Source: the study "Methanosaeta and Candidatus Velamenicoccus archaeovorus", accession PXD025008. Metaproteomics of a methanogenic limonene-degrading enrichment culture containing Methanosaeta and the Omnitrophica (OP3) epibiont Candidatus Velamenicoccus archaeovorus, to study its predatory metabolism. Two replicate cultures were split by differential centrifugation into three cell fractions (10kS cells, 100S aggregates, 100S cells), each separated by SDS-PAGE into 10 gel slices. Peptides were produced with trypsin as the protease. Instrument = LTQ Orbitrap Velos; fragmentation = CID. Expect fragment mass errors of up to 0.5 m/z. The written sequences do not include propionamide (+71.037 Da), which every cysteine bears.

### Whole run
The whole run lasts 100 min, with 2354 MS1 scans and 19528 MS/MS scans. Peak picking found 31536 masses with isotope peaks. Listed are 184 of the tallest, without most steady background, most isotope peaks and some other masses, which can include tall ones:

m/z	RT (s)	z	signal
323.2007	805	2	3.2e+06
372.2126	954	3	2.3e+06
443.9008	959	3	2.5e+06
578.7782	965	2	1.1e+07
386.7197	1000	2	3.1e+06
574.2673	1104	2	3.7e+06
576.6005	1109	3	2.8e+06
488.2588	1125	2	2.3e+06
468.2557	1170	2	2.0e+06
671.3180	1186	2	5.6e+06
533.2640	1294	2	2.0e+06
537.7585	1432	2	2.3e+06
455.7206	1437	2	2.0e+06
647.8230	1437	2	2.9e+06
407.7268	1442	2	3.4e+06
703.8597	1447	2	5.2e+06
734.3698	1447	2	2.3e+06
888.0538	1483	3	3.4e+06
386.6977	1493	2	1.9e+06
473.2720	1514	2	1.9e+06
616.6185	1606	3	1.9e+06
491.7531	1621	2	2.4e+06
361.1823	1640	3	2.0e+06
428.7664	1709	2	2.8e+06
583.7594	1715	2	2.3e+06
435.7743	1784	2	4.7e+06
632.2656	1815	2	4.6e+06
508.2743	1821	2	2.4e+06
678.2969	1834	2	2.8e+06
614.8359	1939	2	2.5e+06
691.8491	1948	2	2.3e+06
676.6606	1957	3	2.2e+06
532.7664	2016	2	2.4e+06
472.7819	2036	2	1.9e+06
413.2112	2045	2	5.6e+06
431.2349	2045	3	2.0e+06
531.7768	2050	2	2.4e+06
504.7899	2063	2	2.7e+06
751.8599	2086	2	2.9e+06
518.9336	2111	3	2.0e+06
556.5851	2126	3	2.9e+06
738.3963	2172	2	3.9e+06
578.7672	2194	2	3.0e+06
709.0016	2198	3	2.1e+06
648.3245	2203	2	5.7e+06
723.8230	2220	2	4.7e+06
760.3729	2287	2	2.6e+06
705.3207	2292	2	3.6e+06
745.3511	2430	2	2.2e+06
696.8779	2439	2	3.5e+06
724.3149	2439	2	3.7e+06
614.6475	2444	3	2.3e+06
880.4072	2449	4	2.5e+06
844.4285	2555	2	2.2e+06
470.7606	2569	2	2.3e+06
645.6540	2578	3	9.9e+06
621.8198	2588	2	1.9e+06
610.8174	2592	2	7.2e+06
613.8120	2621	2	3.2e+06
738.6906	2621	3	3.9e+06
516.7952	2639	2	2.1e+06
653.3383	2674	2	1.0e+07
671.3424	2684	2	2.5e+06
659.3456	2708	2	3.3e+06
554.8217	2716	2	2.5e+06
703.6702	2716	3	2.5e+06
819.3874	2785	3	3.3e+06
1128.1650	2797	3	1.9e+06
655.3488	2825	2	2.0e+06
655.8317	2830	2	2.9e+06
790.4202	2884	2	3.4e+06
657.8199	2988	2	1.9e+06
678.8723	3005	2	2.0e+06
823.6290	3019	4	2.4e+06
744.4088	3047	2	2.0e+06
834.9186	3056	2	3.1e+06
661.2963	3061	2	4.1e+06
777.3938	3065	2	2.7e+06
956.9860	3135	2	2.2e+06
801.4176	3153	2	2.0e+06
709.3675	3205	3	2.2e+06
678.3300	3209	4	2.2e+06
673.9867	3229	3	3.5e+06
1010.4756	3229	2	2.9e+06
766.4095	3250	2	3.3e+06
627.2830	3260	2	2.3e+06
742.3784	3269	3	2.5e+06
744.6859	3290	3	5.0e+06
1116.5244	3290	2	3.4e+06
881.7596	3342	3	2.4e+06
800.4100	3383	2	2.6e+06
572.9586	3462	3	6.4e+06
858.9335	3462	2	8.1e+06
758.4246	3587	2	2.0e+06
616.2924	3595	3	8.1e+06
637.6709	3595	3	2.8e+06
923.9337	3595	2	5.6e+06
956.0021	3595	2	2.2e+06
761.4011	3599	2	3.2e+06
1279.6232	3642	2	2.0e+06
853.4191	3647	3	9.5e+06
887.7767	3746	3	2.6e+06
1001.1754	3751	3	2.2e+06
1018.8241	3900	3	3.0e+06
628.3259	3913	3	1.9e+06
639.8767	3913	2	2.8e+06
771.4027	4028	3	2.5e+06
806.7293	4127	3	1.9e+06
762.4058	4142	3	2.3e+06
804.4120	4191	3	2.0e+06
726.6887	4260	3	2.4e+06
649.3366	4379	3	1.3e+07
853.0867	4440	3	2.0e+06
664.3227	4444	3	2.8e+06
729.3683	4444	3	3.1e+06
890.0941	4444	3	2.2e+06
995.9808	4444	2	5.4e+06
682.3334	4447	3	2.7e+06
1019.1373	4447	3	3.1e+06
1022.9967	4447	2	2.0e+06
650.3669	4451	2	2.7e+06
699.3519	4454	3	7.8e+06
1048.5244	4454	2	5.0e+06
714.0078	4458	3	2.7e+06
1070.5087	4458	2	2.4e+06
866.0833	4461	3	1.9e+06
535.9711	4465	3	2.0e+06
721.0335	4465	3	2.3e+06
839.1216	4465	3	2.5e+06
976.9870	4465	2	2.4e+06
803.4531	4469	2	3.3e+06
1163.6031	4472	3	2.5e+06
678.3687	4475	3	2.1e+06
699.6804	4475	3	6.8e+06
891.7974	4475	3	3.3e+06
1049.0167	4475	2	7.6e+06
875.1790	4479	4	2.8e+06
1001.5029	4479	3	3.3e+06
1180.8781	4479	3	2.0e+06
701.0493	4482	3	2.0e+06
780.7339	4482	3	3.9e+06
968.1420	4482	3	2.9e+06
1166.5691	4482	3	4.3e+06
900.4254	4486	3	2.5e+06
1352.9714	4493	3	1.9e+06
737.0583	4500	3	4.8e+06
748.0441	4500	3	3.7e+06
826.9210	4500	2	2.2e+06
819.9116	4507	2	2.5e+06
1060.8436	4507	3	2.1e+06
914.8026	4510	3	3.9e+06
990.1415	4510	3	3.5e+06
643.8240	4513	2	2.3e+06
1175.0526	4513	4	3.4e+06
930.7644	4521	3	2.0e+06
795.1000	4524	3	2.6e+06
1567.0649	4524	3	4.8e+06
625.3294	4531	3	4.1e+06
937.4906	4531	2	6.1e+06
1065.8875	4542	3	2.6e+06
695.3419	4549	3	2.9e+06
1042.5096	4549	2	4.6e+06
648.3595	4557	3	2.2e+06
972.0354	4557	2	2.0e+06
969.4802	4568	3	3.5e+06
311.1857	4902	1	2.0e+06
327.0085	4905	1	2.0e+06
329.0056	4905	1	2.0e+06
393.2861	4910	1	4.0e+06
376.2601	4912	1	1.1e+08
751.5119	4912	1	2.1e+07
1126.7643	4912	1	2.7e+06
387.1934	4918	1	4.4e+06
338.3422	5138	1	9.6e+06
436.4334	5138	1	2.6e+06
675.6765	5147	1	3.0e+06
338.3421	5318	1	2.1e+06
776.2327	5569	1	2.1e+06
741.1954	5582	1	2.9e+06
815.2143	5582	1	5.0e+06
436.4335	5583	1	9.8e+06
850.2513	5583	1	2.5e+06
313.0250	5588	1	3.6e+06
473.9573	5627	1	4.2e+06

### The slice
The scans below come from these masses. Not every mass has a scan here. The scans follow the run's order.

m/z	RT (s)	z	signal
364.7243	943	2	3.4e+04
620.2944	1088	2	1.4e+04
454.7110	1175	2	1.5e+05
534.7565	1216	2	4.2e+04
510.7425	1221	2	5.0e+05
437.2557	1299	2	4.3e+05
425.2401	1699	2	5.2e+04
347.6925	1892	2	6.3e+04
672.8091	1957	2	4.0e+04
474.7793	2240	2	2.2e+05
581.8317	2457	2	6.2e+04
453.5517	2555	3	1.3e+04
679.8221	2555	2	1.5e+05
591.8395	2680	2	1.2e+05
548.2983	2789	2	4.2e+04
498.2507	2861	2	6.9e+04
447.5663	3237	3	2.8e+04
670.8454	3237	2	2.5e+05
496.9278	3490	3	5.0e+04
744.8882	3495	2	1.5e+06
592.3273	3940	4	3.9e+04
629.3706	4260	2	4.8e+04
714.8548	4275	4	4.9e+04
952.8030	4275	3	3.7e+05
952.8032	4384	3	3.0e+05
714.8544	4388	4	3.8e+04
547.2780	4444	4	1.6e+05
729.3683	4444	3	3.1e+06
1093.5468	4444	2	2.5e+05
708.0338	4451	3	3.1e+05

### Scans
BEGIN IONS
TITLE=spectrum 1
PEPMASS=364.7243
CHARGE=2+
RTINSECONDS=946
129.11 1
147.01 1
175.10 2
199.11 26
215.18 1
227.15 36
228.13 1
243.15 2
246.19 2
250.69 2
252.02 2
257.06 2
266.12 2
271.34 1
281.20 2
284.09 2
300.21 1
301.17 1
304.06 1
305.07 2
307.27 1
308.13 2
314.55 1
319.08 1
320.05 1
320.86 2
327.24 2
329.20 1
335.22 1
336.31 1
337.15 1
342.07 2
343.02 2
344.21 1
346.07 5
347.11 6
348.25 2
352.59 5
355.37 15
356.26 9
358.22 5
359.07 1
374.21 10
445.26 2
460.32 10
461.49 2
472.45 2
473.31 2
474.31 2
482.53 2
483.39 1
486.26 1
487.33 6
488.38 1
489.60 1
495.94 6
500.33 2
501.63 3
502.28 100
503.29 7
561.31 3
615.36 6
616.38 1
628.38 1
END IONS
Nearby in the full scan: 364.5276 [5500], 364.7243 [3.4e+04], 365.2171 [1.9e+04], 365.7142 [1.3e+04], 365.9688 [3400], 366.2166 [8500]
Peak assignments: y6 502.28 | b2 227.15 | a2 199.11 | b4 355.37 | y4 374.21 | y6 13C 503.29 | y7 615.36 | y5 445.26 | a4 327.24 | b3-H2O 266.12 | b3 284.09 | y7 13C 616.38
Best match: ILGAGAAR
Match confidence: 99%
Runners-up: -

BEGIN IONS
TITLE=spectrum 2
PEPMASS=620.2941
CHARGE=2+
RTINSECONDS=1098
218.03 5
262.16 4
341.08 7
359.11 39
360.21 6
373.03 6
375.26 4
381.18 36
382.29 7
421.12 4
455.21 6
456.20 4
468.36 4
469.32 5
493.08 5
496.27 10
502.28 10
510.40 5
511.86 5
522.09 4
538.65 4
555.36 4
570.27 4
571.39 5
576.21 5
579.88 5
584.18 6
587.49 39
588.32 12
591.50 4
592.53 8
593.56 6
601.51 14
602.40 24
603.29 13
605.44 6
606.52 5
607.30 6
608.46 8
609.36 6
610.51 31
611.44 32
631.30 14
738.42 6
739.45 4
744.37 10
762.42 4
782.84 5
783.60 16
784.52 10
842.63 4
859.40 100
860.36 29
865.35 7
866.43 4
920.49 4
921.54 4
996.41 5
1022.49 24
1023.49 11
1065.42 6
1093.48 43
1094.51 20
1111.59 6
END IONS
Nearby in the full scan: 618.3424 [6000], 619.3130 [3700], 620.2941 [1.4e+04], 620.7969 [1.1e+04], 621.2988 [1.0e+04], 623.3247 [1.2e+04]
Peak assignments: b7 859.40 | b9 1093.48 | y3 381.18 | prec-H2O^2+ 611.44 | b7 13C 860.36 | b8 1022.49 | b9 13C 1094.51 | b5 631.30 | b8 13C 1023.49 | y4 496.27 | b6 744.37 | b4 502.28 | y3 13C 382.29 | y6 738.42 | y8 996.41 | y2 218.03
Best match: SREEEIDYAK
Match confidence: 99%
Runners-up: -

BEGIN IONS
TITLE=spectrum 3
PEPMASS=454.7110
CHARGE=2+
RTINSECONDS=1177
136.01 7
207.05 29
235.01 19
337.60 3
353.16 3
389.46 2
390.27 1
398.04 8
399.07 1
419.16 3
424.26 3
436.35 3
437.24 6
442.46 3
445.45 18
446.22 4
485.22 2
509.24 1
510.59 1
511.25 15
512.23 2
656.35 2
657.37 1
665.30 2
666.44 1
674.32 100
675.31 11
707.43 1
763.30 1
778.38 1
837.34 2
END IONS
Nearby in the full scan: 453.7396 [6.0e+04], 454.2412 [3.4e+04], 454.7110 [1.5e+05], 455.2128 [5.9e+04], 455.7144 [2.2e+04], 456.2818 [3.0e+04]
Peak assignments: y5 674.32 | a2 207.05 | b2 235.01 | prec-H2O^2+ 445.45 | y4 511.25 | y5 13C 675.31 | b3 398.04 | imm. Y 136.01 | y3 424.26 | y5^2+ 337.60 | y6^2+ 419.16 | b4 485.22 | y5-H2O 656.35 | y4 13C 512.23 | b3 13C 399.07
Best match: AYYSYNK
Match confidence: 99%
Runners-up: -

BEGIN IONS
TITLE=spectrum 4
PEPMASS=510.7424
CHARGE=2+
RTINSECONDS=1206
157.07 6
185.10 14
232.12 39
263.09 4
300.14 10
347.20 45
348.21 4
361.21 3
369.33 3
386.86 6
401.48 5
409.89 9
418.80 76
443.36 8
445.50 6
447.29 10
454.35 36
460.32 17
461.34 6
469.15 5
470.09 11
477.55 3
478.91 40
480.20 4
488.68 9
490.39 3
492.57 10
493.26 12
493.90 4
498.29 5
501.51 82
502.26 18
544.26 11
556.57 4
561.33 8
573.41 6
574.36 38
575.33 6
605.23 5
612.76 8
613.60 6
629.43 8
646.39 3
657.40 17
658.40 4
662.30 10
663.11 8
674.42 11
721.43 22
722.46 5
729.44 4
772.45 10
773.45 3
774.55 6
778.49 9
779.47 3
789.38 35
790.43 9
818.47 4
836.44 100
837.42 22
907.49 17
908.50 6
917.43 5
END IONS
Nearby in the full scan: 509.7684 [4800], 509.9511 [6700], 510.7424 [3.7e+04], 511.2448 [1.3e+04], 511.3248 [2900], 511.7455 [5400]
Peak assignments: no ion series assigned
Best match: unassigned

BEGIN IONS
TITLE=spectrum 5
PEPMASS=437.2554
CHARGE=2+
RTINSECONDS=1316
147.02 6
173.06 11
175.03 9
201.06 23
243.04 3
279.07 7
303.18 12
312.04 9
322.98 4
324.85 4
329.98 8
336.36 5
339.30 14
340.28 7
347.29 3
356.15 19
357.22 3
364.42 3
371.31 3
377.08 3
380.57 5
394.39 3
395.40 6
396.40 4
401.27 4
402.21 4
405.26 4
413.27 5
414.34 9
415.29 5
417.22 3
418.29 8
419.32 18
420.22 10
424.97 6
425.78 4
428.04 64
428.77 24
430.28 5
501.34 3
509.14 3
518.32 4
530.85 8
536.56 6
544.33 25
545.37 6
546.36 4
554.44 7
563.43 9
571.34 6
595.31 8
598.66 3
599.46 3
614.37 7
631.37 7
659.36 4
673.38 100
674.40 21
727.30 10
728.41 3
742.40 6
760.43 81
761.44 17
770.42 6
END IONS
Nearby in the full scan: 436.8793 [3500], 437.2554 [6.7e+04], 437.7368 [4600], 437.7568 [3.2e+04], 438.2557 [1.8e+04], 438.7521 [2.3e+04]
Peak assignments: y6 673.38 | y7 760.43 | prec-H2O^2+ 428.04 | y5 544.33 | b2 201.06 | y6 13C 674.40 | y7 13C 761.44 | y3 303.18 | a2 173.06 | b7 727.30 | b3-H2O 312.04 | b5 571.34 | y1 147.02 | y7-H2O 742.40 | y5 13C 545.37 | y4-H2O 413.27 | b7 13C 728.41
Best match: ISELQGVK
Match confidence: 98%
Runners-up: -

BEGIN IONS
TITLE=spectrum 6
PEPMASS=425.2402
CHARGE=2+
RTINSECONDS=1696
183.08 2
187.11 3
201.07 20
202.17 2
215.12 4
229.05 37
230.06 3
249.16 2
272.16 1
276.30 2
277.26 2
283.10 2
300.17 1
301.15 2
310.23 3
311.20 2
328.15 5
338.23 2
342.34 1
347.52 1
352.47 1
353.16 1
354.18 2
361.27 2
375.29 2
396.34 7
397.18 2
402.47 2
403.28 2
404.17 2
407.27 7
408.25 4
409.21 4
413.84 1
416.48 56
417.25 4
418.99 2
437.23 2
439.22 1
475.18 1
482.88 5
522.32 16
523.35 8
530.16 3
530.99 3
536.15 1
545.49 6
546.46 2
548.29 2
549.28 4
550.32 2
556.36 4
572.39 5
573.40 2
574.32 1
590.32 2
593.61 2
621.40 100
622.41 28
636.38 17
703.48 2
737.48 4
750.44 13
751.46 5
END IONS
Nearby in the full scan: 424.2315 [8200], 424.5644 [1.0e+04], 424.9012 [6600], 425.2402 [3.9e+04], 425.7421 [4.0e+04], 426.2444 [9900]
Peak assignments: y5 621.40 | prec-H2O^2+ 416.48 | b2 229.05 | y5 13C 622.41 | a2 201.07 | y4 522.32 | y6 750.44 | y6 13C 751.46 | b3 328.15 | b5-H2O 556.36 | b3-H2O 310.23 | y3 375.29 | b6 703.48 | y2 276.30
Best match: VEVFVEK
Match confidence: 95%
Runners-up: -

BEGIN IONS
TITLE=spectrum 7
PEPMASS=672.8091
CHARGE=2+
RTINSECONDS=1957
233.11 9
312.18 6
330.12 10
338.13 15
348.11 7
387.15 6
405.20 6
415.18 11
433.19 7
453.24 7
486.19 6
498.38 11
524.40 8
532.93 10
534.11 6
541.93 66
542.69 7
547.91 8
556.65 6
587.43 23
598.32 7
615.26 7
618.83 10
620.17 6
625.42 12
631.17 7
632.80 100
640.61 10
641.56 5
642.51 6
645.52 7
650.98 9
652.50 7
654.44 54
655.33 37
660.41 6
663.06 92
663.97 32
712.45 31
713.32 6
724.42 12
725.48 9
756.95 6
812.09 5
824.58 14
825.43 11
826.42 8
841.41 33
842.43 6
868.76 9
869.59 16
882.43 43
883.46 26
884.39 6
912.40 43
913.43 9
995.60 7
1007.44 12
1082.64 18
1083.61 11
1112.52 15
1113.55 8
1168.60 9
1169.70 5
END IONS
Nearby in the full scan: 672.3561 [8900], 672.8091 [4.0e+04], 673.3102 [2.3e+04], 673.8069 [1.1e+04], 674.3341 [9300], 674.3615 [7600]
Peak assignments: y8 912.40 | y7 841.41 | y6 712.45 | y2 338.13 | y10 1112.52 | y5 625.42 | b10 1007.44 | b4-H2O 415.18 | b2 233.11 | y8 13C 913.43 | y10 13C 1113.55 | y4 524.40 | y3 453.24 | b4 433.19 | b6-H2O 615.26 | y6 13C 713.32 | y7 13C 842.43 | a4 405.20 | b5-H2O 486.19
Best match: MTSIAESTADYR
Match confidence: 99%
Runners-up: -

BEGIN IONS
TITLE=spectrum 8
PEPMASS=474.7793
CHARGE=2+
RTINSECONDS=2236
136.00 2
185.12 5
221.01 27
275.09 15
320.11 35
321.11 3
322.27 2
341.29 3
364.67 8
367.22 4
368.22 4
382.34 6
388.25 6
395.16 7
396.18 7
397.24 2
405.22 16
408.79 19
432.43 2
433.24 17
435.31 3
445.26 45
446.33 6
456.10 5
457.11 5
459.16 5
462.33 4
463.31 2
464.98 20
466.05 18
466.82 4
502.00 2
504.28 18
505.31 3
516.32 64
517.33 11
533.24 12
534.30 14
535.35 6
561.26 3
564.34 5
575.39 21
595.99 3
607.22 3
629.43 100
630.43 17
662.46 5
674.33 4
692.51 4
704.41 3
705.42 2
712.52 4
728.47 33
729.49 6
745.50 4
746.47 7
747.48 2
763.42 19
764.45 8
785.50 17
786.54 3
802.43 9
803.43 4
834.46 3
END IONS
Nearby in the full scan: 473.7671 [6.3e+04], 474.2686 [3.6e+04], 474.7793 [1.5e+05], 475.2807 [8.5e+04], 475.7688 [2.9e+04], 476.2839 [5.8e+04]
Peak assignments: y6 629.43 | y5 516.32 | y4 445.26 | b3 320.11 | y7 728.47 | b2 221.01 | b5 504.28 | y6 13C 630.43 | b4 433.24 | y8 785.50 | a4 405.22 | y2 275.09 | y5 13C 517.33 | b8 802.43 | y7 13C 729.49 | y4 13C 446.33 | y3 388.25 | b8 13C 803.43 | b7 674.33 | y8 13C 786.54 | b6 561.26 | b5 13C 505.31
Best match: YGVLAGLQK
Match confidence: 99%
Runners-up: -

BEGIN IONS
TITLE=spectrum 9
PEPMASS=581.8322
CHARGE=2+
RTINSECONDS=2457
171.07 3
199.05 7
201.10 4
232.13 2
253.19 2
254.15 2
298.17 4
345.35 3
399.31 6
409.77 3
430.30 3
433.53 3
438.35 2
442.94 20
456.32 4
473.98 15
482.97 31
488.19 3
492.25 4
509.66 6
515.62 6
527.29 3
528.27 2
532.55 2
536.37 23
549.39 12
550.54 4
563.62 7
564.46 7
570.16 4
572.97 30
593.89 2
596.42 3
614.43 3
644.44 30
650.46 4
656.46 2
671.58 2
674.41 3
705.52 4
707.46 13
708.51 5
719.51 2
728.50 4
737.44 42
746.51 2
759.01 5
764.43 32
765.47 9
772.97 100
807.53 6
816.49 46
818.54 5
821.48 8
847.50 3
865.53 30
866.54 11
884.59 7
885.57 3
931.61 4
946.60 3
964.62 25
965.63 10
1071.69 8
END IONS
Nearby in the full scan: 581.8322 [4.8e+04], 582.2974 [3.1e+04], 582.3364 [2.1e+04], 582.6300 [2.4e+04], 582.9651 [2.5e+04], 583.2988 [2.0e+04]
Peak assignments: y8 764.43 | y10^2+ 482.97 | prec-H2O^2+ 572.97 | y9 865.53 | y10 964.62 | y10-H2O^2+ 473.98 | y7 707.46 | y5 549.39 | y9 13C 866.54 | y10 13C 965.63 | y8 13C 765.47 | b4 399.31 | b9 818.54 | y7 13C 708.51 | b3 298.17 | y6 650.46 | y4 492.25 | b10 931.61 | y5 13C 550.54 | b5 456.32 | b7 614.43 | y3 345.35 | b7-H2O 596.42 | y10-H2O 946.60 | y9-H2O 847.50 | y8-H2O 746.51 | b5-H2O 438.35 | y2 232.13 | b8 671.58
Best match: VVVTGGTGFLGR
Match confidence: 99%
Runners-up: -

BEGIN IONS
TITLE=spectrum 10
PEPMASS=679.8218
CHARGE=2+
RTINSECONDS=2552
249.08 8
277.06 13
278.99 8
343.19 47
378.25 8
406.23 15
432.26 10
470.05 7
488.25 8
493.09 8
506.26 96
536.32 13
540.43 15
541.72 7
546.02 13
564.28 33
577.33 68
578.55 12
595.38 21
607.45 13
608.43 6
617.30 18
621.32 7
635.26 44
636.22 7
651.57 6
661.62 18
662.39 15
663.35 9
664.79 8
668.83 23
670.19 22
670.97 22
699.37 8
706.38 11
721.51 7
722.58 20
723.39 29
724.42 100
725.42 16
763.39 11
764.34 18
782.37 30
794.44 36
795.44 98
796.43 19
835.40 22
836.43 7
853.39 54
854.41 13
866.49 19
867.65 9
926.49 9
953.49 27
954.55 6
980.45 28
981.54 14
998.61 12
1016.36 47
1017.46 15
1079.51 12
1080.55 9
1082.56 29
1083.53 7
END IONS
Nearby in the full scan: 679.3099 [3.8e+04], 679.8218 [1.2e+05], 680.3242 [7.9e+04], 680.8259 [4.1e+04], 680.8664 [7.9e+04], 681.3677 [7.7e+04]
Peak assignments: y6 724.42 | y7 795.44 | y4 506.26 | y5 577.33 | b8 853.39 | y3 343.19 | b9 1016.36 | b6 635.26 | b5 564.28 | b7 782.37 | y10 1082.56 | y9 953.49 | prec-H2O^2+ 670.97 | b8-H2O 835.40 | y7 13C 796.43 | y8 866.49 | b6-H2O 617.30 | b7-H2O 764.34 | y6 13C 725.42 | b9 13C 1017.46 | b3 406.23 | b8 13C 854.41 | b2 277.06 | a5 536.32 | y8 13C 867.65 | b4 493.09 | a2 249.08 | a3 378.25 | y4-H2O 488.25 | b8-H2O 13C 836.43 | y10 13C 1083.53 | y10^2+ 541.72 | b6 13C 636.22 | y9 13C 954.55
Best match: FEESAAFAYPAR
Match confidence: 99%
Runners-up: -

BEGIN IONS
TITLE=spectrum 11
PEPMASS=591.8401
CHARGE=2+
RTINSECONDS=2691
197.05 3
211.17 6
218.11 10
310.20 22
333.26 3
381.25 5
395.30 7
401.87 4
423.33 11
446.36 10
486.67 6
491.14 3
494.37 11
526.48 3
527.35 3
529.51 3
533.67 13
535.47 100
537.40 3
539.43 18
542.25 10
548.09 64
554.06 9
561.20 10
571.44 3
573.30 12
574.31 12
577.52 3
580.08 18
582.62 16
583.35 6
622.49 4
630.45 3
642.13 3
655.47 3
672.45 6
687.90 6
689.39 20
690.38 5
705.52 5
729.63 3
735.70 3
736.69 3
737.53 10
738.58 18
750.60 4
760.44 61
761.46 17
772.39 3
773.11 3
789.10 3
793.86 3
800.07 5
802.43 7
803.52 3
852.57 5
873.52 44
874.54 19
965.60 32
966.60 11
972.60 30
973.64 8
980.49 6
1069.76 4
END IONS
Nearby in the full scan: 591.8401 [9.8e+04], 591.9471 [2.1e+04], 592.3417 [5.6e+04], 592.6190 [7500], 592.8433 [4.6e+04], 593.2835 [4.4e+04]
Peak assignments: y10^2+ 535.47 | y7 760.44 | y8 873.52 | b9 965.60 | y9 972.60 | b3 310.20 | y6 689.39 | y8 13C 874.54 | y7 13C 761.46 | b4 423.33 | b5 494.37 | b9 13C 966.60 | y4 446.36 | b7 737.53 | y2 218.11 | y5 561.20 | y9 13C 973.64 | a4 395.30 | y6-NH3 672.45 | b2 211.17 | y6 13C 690.38 | b6 622.49 | y10 1069.76 | y3 333.26
Best match: LPVLAQDLDAK
Match confidence: 99%
Runners-up: -

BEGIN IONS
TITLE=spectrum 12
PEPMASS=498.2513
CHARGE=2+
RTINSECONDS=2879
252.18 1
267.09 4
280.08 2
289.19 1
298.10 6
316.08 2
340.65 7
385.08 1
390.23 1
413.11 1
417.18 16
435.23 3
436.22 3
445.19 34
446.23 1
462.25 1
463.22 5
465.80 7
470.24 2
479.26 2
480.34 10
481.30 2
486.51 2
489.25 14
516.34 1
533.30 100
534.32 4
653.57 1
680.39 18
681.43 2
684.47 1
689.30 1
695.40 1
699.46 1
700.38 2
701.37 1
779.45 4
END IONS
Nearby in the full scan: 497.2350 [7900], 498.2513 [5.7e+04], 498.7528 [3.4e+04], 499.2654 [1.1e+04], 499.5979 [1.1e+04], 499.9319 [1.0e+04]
Peak assignments: y4 533.30 | b4-H2O 445.19 | y5 680.39 | prec-H2O^2+ 489.25 | y5^2+ 340.65 | b3-H2O 298.10 | b4 463.22 | y6 779.45 | y4 13C 534.32 | y4^2+ 267.09 | a4 435.23 | y3 436.22 | b3 316.08 | y5 13C 681.43 | b4-H2O 13C 446.23 | y2 289.19
Best match: ESVFPFNR
Match confidence: 99%
Runners-up: -

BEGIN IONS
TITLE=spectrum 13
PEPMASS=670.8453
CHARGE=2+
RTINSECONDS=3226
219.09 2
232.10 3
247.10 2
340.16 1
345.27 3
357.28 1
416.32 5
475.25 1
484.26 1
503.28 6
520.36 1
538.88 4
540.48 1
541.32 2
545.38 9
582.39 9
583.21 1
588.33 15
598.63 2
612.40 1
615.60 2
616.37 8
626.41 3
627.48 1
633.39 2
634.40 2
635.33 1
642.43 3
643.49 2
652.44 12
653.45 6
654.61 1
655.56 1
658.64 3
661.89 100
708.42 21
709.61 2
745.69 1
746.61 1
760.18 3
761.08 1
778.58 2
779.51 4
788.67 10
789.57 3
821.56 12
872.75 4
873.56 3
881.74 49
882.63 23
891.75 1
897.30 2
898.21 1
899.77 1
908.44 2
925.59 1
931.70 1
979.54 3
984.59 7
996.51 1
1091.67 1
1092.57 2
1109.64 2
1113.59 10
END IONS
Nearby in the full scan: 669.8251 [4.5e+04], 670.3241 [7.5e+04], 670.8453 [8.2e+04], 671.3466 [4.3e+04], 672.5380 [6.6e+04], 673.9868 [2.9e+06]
Peak assignments: prec-H2O^2+ 661.89 | y6 708.42 | y7 821.56 | y9 1113.59 | y5 545.38 | b5-NH3 616.37 | y8 984.59 | b4-NH3 503.28 | y4 416.32 | b6-NH3 779.51 | b8-NH3 979.54 | y3 345.27 | y2 232.10 | y6 13C 709.61 | b9 1109.64 | b7-NH3 908.44
Best match: QVEYLYEALGR
Match confidence: 99%
Runners-up: -

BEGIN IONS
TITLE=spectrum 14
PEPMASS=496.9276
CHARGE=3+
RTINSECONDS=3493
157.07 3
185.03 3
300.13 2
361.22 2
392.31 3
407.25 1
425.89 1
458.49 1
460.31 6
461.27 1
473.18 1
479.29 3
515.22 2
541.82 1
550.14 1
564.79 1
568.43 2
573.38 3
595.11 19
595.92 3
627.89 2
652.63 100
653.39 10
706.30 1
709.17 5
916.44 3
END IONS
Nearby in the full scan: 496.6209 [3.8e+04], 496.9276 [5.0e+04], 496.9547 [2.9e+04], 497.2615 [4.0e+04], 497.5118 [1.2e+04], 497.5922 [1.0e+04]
Peak assignments: y4 460.31 | b9 916.44 | y1-H2O 157.07 | y5 573.38 | y7^2+ 392.31 | y3 361.22 | y12^2+ 627.89 | b10^2+ 515.22 | b7 706.30 | y4 13C 461.27
Best match: SFGDPSDPLLVSVR
Match confidence: 90%
Runners-up: -

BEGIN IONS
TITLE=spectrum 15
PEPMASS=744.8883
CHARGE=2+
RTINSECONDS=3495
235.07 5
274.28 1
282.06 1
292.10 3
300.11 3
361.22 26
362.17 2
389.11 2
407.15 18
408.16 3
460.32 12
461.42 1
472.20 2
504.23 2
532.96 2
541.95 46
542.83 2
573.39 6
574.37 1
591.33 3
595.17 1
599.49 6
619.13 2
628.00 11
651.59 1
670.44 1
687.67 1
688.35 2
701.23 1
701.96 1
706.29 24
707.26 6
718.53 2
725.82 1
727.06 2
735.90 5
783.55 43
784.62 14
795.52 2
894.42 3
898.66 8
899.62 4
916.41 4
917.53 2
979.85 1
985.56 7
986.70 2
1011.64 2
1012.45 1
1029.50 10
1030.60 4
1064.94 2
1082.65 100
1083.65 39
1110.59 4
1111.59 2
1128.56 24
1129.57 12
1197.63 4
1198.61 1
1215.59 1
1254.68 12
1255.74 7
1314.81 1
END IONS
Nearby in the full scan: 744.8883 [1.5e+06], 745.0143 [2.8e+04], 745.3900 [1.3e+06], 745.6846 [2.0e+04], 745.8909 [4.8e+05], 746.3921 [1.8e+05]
Same neutral mass as scan 14, at another charge and at about the same time. Recurring here: scan 14's b7, b9, y3, y4, y5 and y12^2+.
Peak assignments: y10 1082.65 | y10^2+ 541.95 | y7 783.55 | y10 13C 1083.65 | y3 361.22 | b7 706.29 | b11 1128.56 | b4 407.15 | y7 13C 784.62 | y12 1254.68 | y4 460.32 | b11 13C 1129.57 | y12^2+ 628.00 | b10 1029.50 | y8 898.66 | y9 985.56 | y12 13C 1255.74 | y5 573.39 | y11^2+ 599.49 | b7 13C 707.26 | prec-H2O^2+ 735.90 | b2 235.07 | b11-H2O 1110.59 | y8 13C 899.62 | b10 13C 1030.60 | b9 916.41 | b3 292.10 | b6 591.33 | b4 13C 408.16 | b7-H2O 688.35 | y9 13C 986.70 | y3 13C 362.17 | b9 13C 917.53 | y5 13C 574.37 | b12 1215.59 | y4 13C 461.42
Best match: SFGDPSDPLLVSVR
Match confidence: 99%
Runners-up: -

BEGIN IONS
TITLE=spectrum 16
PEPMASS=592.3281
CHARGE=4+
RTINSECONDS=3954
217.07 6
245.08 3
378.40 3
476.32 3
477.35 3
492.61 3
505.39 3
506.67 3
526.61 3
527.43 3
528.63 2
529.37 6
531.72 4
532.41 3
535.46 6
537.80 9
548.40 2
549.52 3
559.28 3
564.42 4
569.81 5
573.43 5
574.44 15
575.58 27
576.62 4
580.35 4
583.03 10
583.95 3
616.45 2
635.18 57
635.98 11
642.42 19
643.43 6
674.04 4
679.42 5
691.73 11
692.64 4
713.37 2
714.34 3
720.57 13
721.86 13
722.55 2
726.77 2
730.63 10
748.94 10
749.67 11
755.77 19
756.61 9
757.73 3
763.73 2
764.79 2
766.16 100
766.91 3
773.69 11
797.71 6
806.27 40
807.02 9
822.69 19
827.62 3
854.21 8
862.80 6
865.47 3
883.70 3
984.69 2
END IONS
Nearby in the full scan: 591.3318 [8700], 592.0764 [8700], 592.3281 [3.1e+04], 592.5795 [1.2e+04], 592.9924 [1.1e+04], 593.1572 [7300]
Peak assignments: y11^2+ 635.18 | y14^2+ 806.27 | y15^3+ 575.58 | b6 642.42 | b14^2+ 755.77 | y12^2+ 691.73 | y13^2+ 748.94 | y14^3+ 537.80 | y15^2+ 862.80 | b5 529.37 | b6 13C 643.43 | b10^2+ 549.52 | b9 984.69
Best match: DKVDAILNDLPDSIEKPIIEK with an M+1 precursor
Match confidence: 90%
Runners-up: -

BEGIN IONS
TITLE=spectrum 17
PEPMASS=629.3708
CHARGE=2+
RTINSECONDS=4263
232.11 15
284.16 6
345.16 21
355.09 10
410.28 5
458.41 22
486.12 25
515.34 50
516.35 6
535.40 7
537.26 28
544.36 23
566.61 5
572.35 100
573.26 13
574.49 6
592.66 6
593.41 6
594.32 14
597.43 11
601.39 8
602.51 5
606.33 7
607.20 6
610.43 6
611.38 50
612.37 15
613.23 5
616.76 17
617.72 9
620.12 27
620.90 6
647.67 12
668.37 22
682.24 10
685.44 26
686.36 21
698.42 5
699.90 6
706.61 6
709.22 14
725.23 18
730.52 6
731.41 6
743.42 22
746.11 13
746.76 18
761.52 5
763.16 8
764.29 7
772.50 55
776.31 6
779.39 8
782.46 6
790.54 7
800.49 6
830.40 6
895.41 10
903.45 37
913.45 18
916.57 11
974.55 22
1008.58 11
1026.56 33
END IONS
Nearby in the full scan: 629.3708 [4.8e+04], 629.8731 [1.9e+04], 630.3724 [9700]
Peak assignments: y6 572.35 | y8 772.50 | y5 515.34 | y9 903.45 | b11 1026.56 | y7 685.44 | b5 486.12 | y11^2+ 544.36 | y4 or a5 458.41 | b7-H2O or y7-NH3 668.37 | b8 743.42 | y10 974.55 | y3 345.16 | b10 913.45 | y2 232.11 | b11-H2O 1008.58 | b4 355.09 | b10-H2O 895.41 | b3 284.16 | y5 13C 516.35 | b9-H2O 782.46 | b9 800.49
Best match: GILAMSIGGILGR
Match confidence: 99%
Runners-up: -

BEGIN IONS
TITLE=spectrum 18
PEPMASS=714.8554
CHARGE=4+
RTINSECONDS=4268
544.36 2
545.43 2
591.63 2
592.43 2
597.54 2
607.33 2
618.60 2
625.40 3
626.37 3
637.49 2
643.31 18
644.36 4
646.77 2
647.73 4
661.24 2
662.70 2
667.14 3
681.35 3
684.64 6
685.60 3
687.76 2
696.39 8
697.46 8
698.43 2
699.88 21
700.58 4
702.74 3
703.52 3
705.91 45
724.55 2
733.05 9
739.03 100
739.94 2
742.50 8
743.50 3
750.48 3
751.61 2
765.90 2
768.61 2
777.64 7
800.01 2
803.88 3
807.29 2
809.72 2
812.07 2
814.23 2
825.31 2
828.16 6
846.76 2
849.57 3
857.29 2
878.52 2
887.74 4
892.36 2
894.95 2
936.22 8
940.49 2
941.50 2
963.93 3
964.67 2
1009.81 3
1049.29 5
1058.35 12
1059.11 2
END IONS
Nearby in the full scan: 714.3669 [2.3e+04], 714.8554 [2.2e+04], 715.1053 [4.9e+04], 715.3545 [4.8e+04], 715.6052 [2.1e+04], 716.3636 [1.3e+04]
Peak assignments: y20^3+ 739.03 | y19^3+ 705.91 | y19-H2O^3+ 699.88 | b6 643.31 | y19^2+ 1058.35 | y20-H2O^3+ or y20-NH3^3+ 733.05 | b7 742.50 | y17^2+ 936.22 | b6 13C 644.36 | b7 13C 743.50 | b5 544.36
Best match: SSQQLVVPFSETWWIHPSNVAGDGSK
Match confidence: 99%
Runners-up: -

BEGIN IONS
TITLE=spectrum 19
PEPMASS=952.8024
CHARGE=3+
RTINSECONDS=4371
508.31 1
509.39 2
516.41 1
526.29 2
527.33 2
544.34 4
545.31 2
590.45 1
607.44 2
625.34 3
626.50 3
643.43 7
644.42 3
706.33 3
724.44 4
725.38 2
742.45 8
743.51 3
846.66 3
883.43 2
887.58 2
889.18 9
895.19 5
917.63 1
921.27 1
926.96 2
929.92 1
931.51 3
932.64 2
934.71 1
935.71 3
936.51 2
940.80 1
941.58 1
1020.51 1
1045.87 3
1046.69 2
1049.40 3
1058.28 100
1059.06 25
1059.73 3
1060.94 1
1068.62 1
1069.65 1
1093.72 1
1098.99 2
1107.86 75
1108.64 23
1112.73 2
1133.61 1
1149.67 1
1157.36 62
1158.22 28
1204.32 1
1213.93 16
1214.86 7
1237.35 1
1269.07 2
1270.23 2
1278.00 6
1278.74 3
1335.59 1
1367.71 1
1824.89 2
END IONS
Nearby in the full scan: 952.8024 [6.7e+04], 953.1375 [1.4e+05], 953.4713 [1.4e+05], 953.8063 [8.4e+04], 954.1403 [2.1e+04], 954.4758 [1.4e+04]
The same neutral mass as scan 18, in a different charge state, but 2 min later. Recurring here: that scan's b5, b6, b7 and y19^2+.
Peak assignments: y19^2+ 1058.28 | y20^2+ 1107.86 | y21^2+ 1157.36 | y22^2+ 1213.93 | y24-H2O^3+ or y24-NH3^3+ 889.18 | b7 742.45 | b6 643.43 | y23^2+ 1278.00 | b5 544.34 | b7-H2O 724.44 | b6-H2O 625.34 | y10 931.51 | b7 13C 743.51 | b6 13C 644.42 | b19^2+ 1112.73 | b5-NH3 527.33 | y10 13C 932.64 | b5 13C 545.31 | y13 1367.71
Best match: SSQQLVVPFSETWWIHPSNVAGDGSK
Match confidence: 90%
Runners-up: -

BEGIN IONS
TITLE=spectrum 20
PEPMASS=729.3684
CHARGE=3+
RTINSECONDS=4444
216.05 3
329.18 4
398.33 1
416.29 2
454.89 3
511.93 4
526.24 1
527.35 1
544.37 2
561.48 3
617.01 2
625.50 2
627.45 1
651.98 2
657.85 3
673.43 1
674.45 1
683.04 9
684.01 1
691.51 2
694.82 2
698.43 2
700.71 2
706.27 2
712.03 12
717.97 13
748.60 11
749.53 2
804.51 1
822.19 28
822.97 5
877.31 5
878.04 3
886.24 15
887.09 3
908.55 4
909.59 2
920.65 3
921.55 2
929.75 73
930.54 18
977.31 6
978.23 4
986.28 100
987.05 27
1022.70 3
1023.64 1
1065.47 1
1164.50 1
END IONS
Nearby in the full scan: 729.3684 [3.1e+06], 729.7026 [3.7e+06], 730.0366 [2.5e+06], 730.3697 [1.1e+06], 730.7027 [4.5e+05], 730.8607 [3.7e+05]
Peak assignments: y17^2+ 986.28 | y16^2+ 929.75 | y14^2+ 822.19 | y15^2+ 886.24 | y13^2+ 748.60 | y12^2+ 683.04 | y8 908.55 | b3 329.18 | y9^2+ 511.93 | y10^2+ 561.48 | y9 1022.70 | y16-H2O^2+ 920.65 | b2 216.05 | y8^2+ 454.89 | y11^2+ 625.50 | y6 698.43 | y8 13C 909.59 | b10 1164.50 | b9 1065.47 | y9 13C 1023.64
Best match: SQLSQFMDQVNPLAELTHK
Match confidence: 99%
Runners-up: -

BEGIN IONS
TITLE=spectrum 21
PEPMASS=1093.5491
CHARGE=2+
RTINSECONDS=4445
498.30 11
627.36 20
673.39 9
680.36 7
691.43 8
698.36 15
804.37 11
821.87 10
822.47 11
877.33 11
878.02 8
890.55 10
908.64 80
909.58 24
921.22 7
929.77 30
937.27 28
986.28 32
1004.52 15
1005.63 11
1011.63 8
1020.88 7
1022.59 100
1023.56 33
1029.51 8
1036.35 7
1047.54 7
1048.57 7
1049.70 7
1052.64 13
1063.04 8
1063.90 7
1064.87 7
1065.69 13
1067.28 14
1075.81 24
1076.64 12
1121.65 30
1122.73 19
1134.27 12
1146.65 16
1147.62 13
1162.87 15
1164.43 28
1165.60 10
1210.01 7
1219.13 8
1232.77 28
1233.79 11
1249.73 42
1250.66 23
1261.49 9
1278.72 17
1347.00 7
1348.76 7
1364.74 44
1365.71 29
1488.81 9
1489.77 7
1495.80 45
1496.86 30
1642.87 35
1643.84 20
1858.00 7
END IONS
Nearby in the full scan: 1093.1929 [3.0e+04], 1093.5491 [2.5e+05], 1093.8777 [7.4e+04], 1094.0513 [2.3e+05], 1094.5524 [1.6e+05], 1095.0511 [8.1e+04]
The same neutral mass as scan 20, at another charge and at about the same time. Shared peaks include that scan's b10, y6, y8, y9, y14^2+, y16^2+ and y17^2+.
Peak assignments: y9 1022.59 | y8 908.64 | y13 1495.80 | y12 1364.74 | y11 1249.73 | y14 1642.87 | y9 13C 1023.56 | y17^2+ 986.28 | y13 13C 1496.86 | y16^2+ 929.77 | y10 1121.65 | y12 13C 1365.71 | b10 1164.43 | y11-NH3 1232.77 | y8 13C 909.58 | y11 13C 1250.66 | y5 627.36 | y14 13C 1643.84 | y10 13C 1122.73 | b11 1278.72 | y6 698.36 | y9-H2O 1004.52 | b7 822.47 | y4 498.30 | b7-H2O 804.37 | y11-NH3 13C 1233.79 | y9-H2O 13C 1005.63 | y14^2+ 821.87 | y8-H2O 890.55 | b10 13C 1165.60 | b11-NH3 1261.49 | b13 1488.81 | b6-H2O 673.39 | b6 691.43 | y16 1858.00 | b9-H2O 1047.54 | b13 13C 1489.77 | y6-H2O 680.36
Best match: SQLSQFMDQVNPLAELTHK
Match confidence: 99%
Runners-up: -

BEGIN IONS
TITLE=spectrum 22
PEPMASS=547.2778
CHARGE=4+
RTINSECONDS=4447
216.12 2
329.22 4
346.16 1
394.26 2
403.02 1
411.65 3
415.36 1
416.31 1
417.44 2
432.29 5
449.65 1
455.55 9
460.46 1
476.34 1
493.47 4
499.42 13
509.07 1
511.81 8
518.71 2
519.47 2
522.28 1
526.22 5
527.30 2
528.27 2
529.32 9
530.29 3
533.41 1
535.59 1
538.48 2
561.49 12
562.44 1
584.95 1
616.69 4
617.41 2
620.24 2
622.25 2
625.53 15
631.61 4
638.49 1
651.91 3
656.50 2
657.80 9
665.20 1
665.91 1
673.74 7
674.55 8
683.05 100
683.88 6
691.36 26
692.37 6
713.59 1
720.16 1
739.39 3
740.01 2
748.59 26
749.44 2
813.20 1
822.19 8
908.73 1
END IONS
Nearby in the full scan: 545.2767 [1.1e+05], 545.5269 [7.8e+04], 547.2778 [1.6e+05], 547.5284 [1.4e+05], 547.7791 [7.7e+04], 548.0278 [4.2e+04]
Same neutral mass as scan 20, at another charge and at about the same time. Shared peaks include scan 20's b3, y9^2+, y10^2+, y11^2+, y12^2+, y13^2+ and y14^2+.
Peak assignments: y12^2+ 683.05 | y13^2+ 748.59 | b6 691.36 | y11^2+ 625.53 | y13^3+ 499.42 | y10^2+ 561.49 | y17^3+ 657.80 | y14^2+ 822.19 | y9^2+ 511.81 | b6 13C 692.37 | b5-H2O 526.22 | b3 329.22 | y13-H2O^2+ 739.39 | y16^3+ 620.24
Best match: SQLSQFMDQVNPLAELTHK
Match confidence: 99%
Runners-up: -

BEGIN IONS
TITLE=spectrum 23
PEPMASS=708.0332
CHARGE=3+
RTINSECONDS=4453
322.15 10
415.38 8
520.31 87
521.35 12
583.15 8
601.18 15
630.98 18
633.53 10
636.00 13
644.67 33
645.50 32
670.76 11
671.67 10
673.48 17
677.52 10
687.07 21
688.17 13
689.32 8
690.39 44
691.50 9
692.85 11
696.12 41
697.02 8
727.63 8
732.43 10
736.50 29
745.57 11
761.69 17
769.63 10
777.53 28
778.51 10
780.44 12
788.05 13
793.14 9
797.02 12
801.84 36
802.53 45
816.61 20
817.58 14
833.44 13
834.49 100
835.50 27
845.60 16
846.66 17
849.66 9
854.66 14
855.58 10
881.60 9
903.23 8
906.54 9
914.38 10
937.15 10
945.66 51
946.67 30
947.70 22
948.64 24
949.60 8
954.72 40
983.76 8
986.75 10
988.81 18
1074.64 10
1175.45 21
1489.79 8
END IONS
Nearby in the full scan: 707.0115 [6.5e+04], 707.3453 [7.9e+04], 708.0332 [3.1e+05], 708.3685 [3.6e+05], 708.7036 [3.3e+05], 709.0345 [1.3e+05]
Peak assignments: y8 834.49 | y4 520.31 | y17-H2O^2+ 945.66 | y6 690.39 | y13^2+ 696.12 | y17^2+ 954.72 | b15^2+ 801.84 | b11^2+ 644.67 | b14-H2O^2+ 736.50 | y7 777.53 | y8 13C 835.50 | b10 1175.45 | y13-H2O^2+ 687.07 | b18^2+ 988.81 | b12^2+ or y6-NH3 673.48 | y14^2+ 761.69 | y15-H2O^2+ 845.60 | b5 601.18 | y15^2+ 854.66 | b11-H2O^2+ 636.00 | b7 833.44 | y4 13C 521.35 | b14^2+ 745.57 | b6 732.43 | y5 633.53 | y7 13C 778.51 | b8-H2O 914.38 | y6 13C 691.50 | b15-H2O^2+ 793.14 | b4 415.38 | b14 1489.79 | b5-H2O 583.15
Best match: TIEAWMTVENIGSGIPLYK
Match confidence: 99%
Runners-up: -

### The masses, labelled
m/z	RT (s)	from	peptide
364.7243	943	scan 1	ILGAGAAR
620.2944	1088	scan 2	SREEEIDYAK
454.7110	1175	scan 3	AYYSYNK
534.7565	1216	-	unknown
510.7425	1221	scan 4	unknown
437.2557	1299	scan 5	ISELQGVK
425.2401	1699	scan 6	VEVFVEK
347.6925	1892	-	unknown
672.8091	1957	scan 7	MTSIAESTADYR
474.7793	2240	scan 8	YGVLAGLQK
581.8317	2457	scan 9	VVVTGGTGFLGR
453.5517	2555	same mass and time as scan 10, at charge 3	FEESAAFAYPAR
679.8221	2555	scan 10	FEESAAFAYPAR
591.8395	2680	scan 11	LPVLAQDLDAK
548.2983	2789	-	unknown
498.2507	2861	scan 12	ESVFPFNR
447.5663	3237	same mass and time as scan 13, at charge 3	QVEYLYEALGR
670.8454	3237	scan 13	QVEYLYEALGR
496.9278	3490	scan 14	SFGDPSDPLLVSVR
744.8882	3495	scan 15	SFGDPSDPLLVSVR
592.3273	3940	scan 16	DKVDAILNDLPDSIEKPIIEK with an M+1 precursor
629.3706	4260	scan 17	GILAMSIGGILGR
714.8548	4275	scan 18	SSQQLVVPFSETWWIHPSNVAGDGSK
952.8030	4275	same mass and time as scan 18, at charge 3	SSQQLVVPFSETWWIHPSNVAGDGSK
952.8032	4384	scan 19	SSQQLVVPFSETWWIHPSNVAGDGSK
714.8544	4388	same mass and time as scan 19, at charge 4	SSQQLVVPFSETWWIHPSNVAGDGSK
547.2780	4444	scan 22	SQLSQFMDQVNPLAELTHK
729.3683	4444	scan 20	SQLSQFMDQVNPLAELTHK
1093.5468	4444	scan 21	SQLSQFMDQVNPLAELTHK
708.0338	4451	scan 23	TIEAWMTVENIGSGIPLYK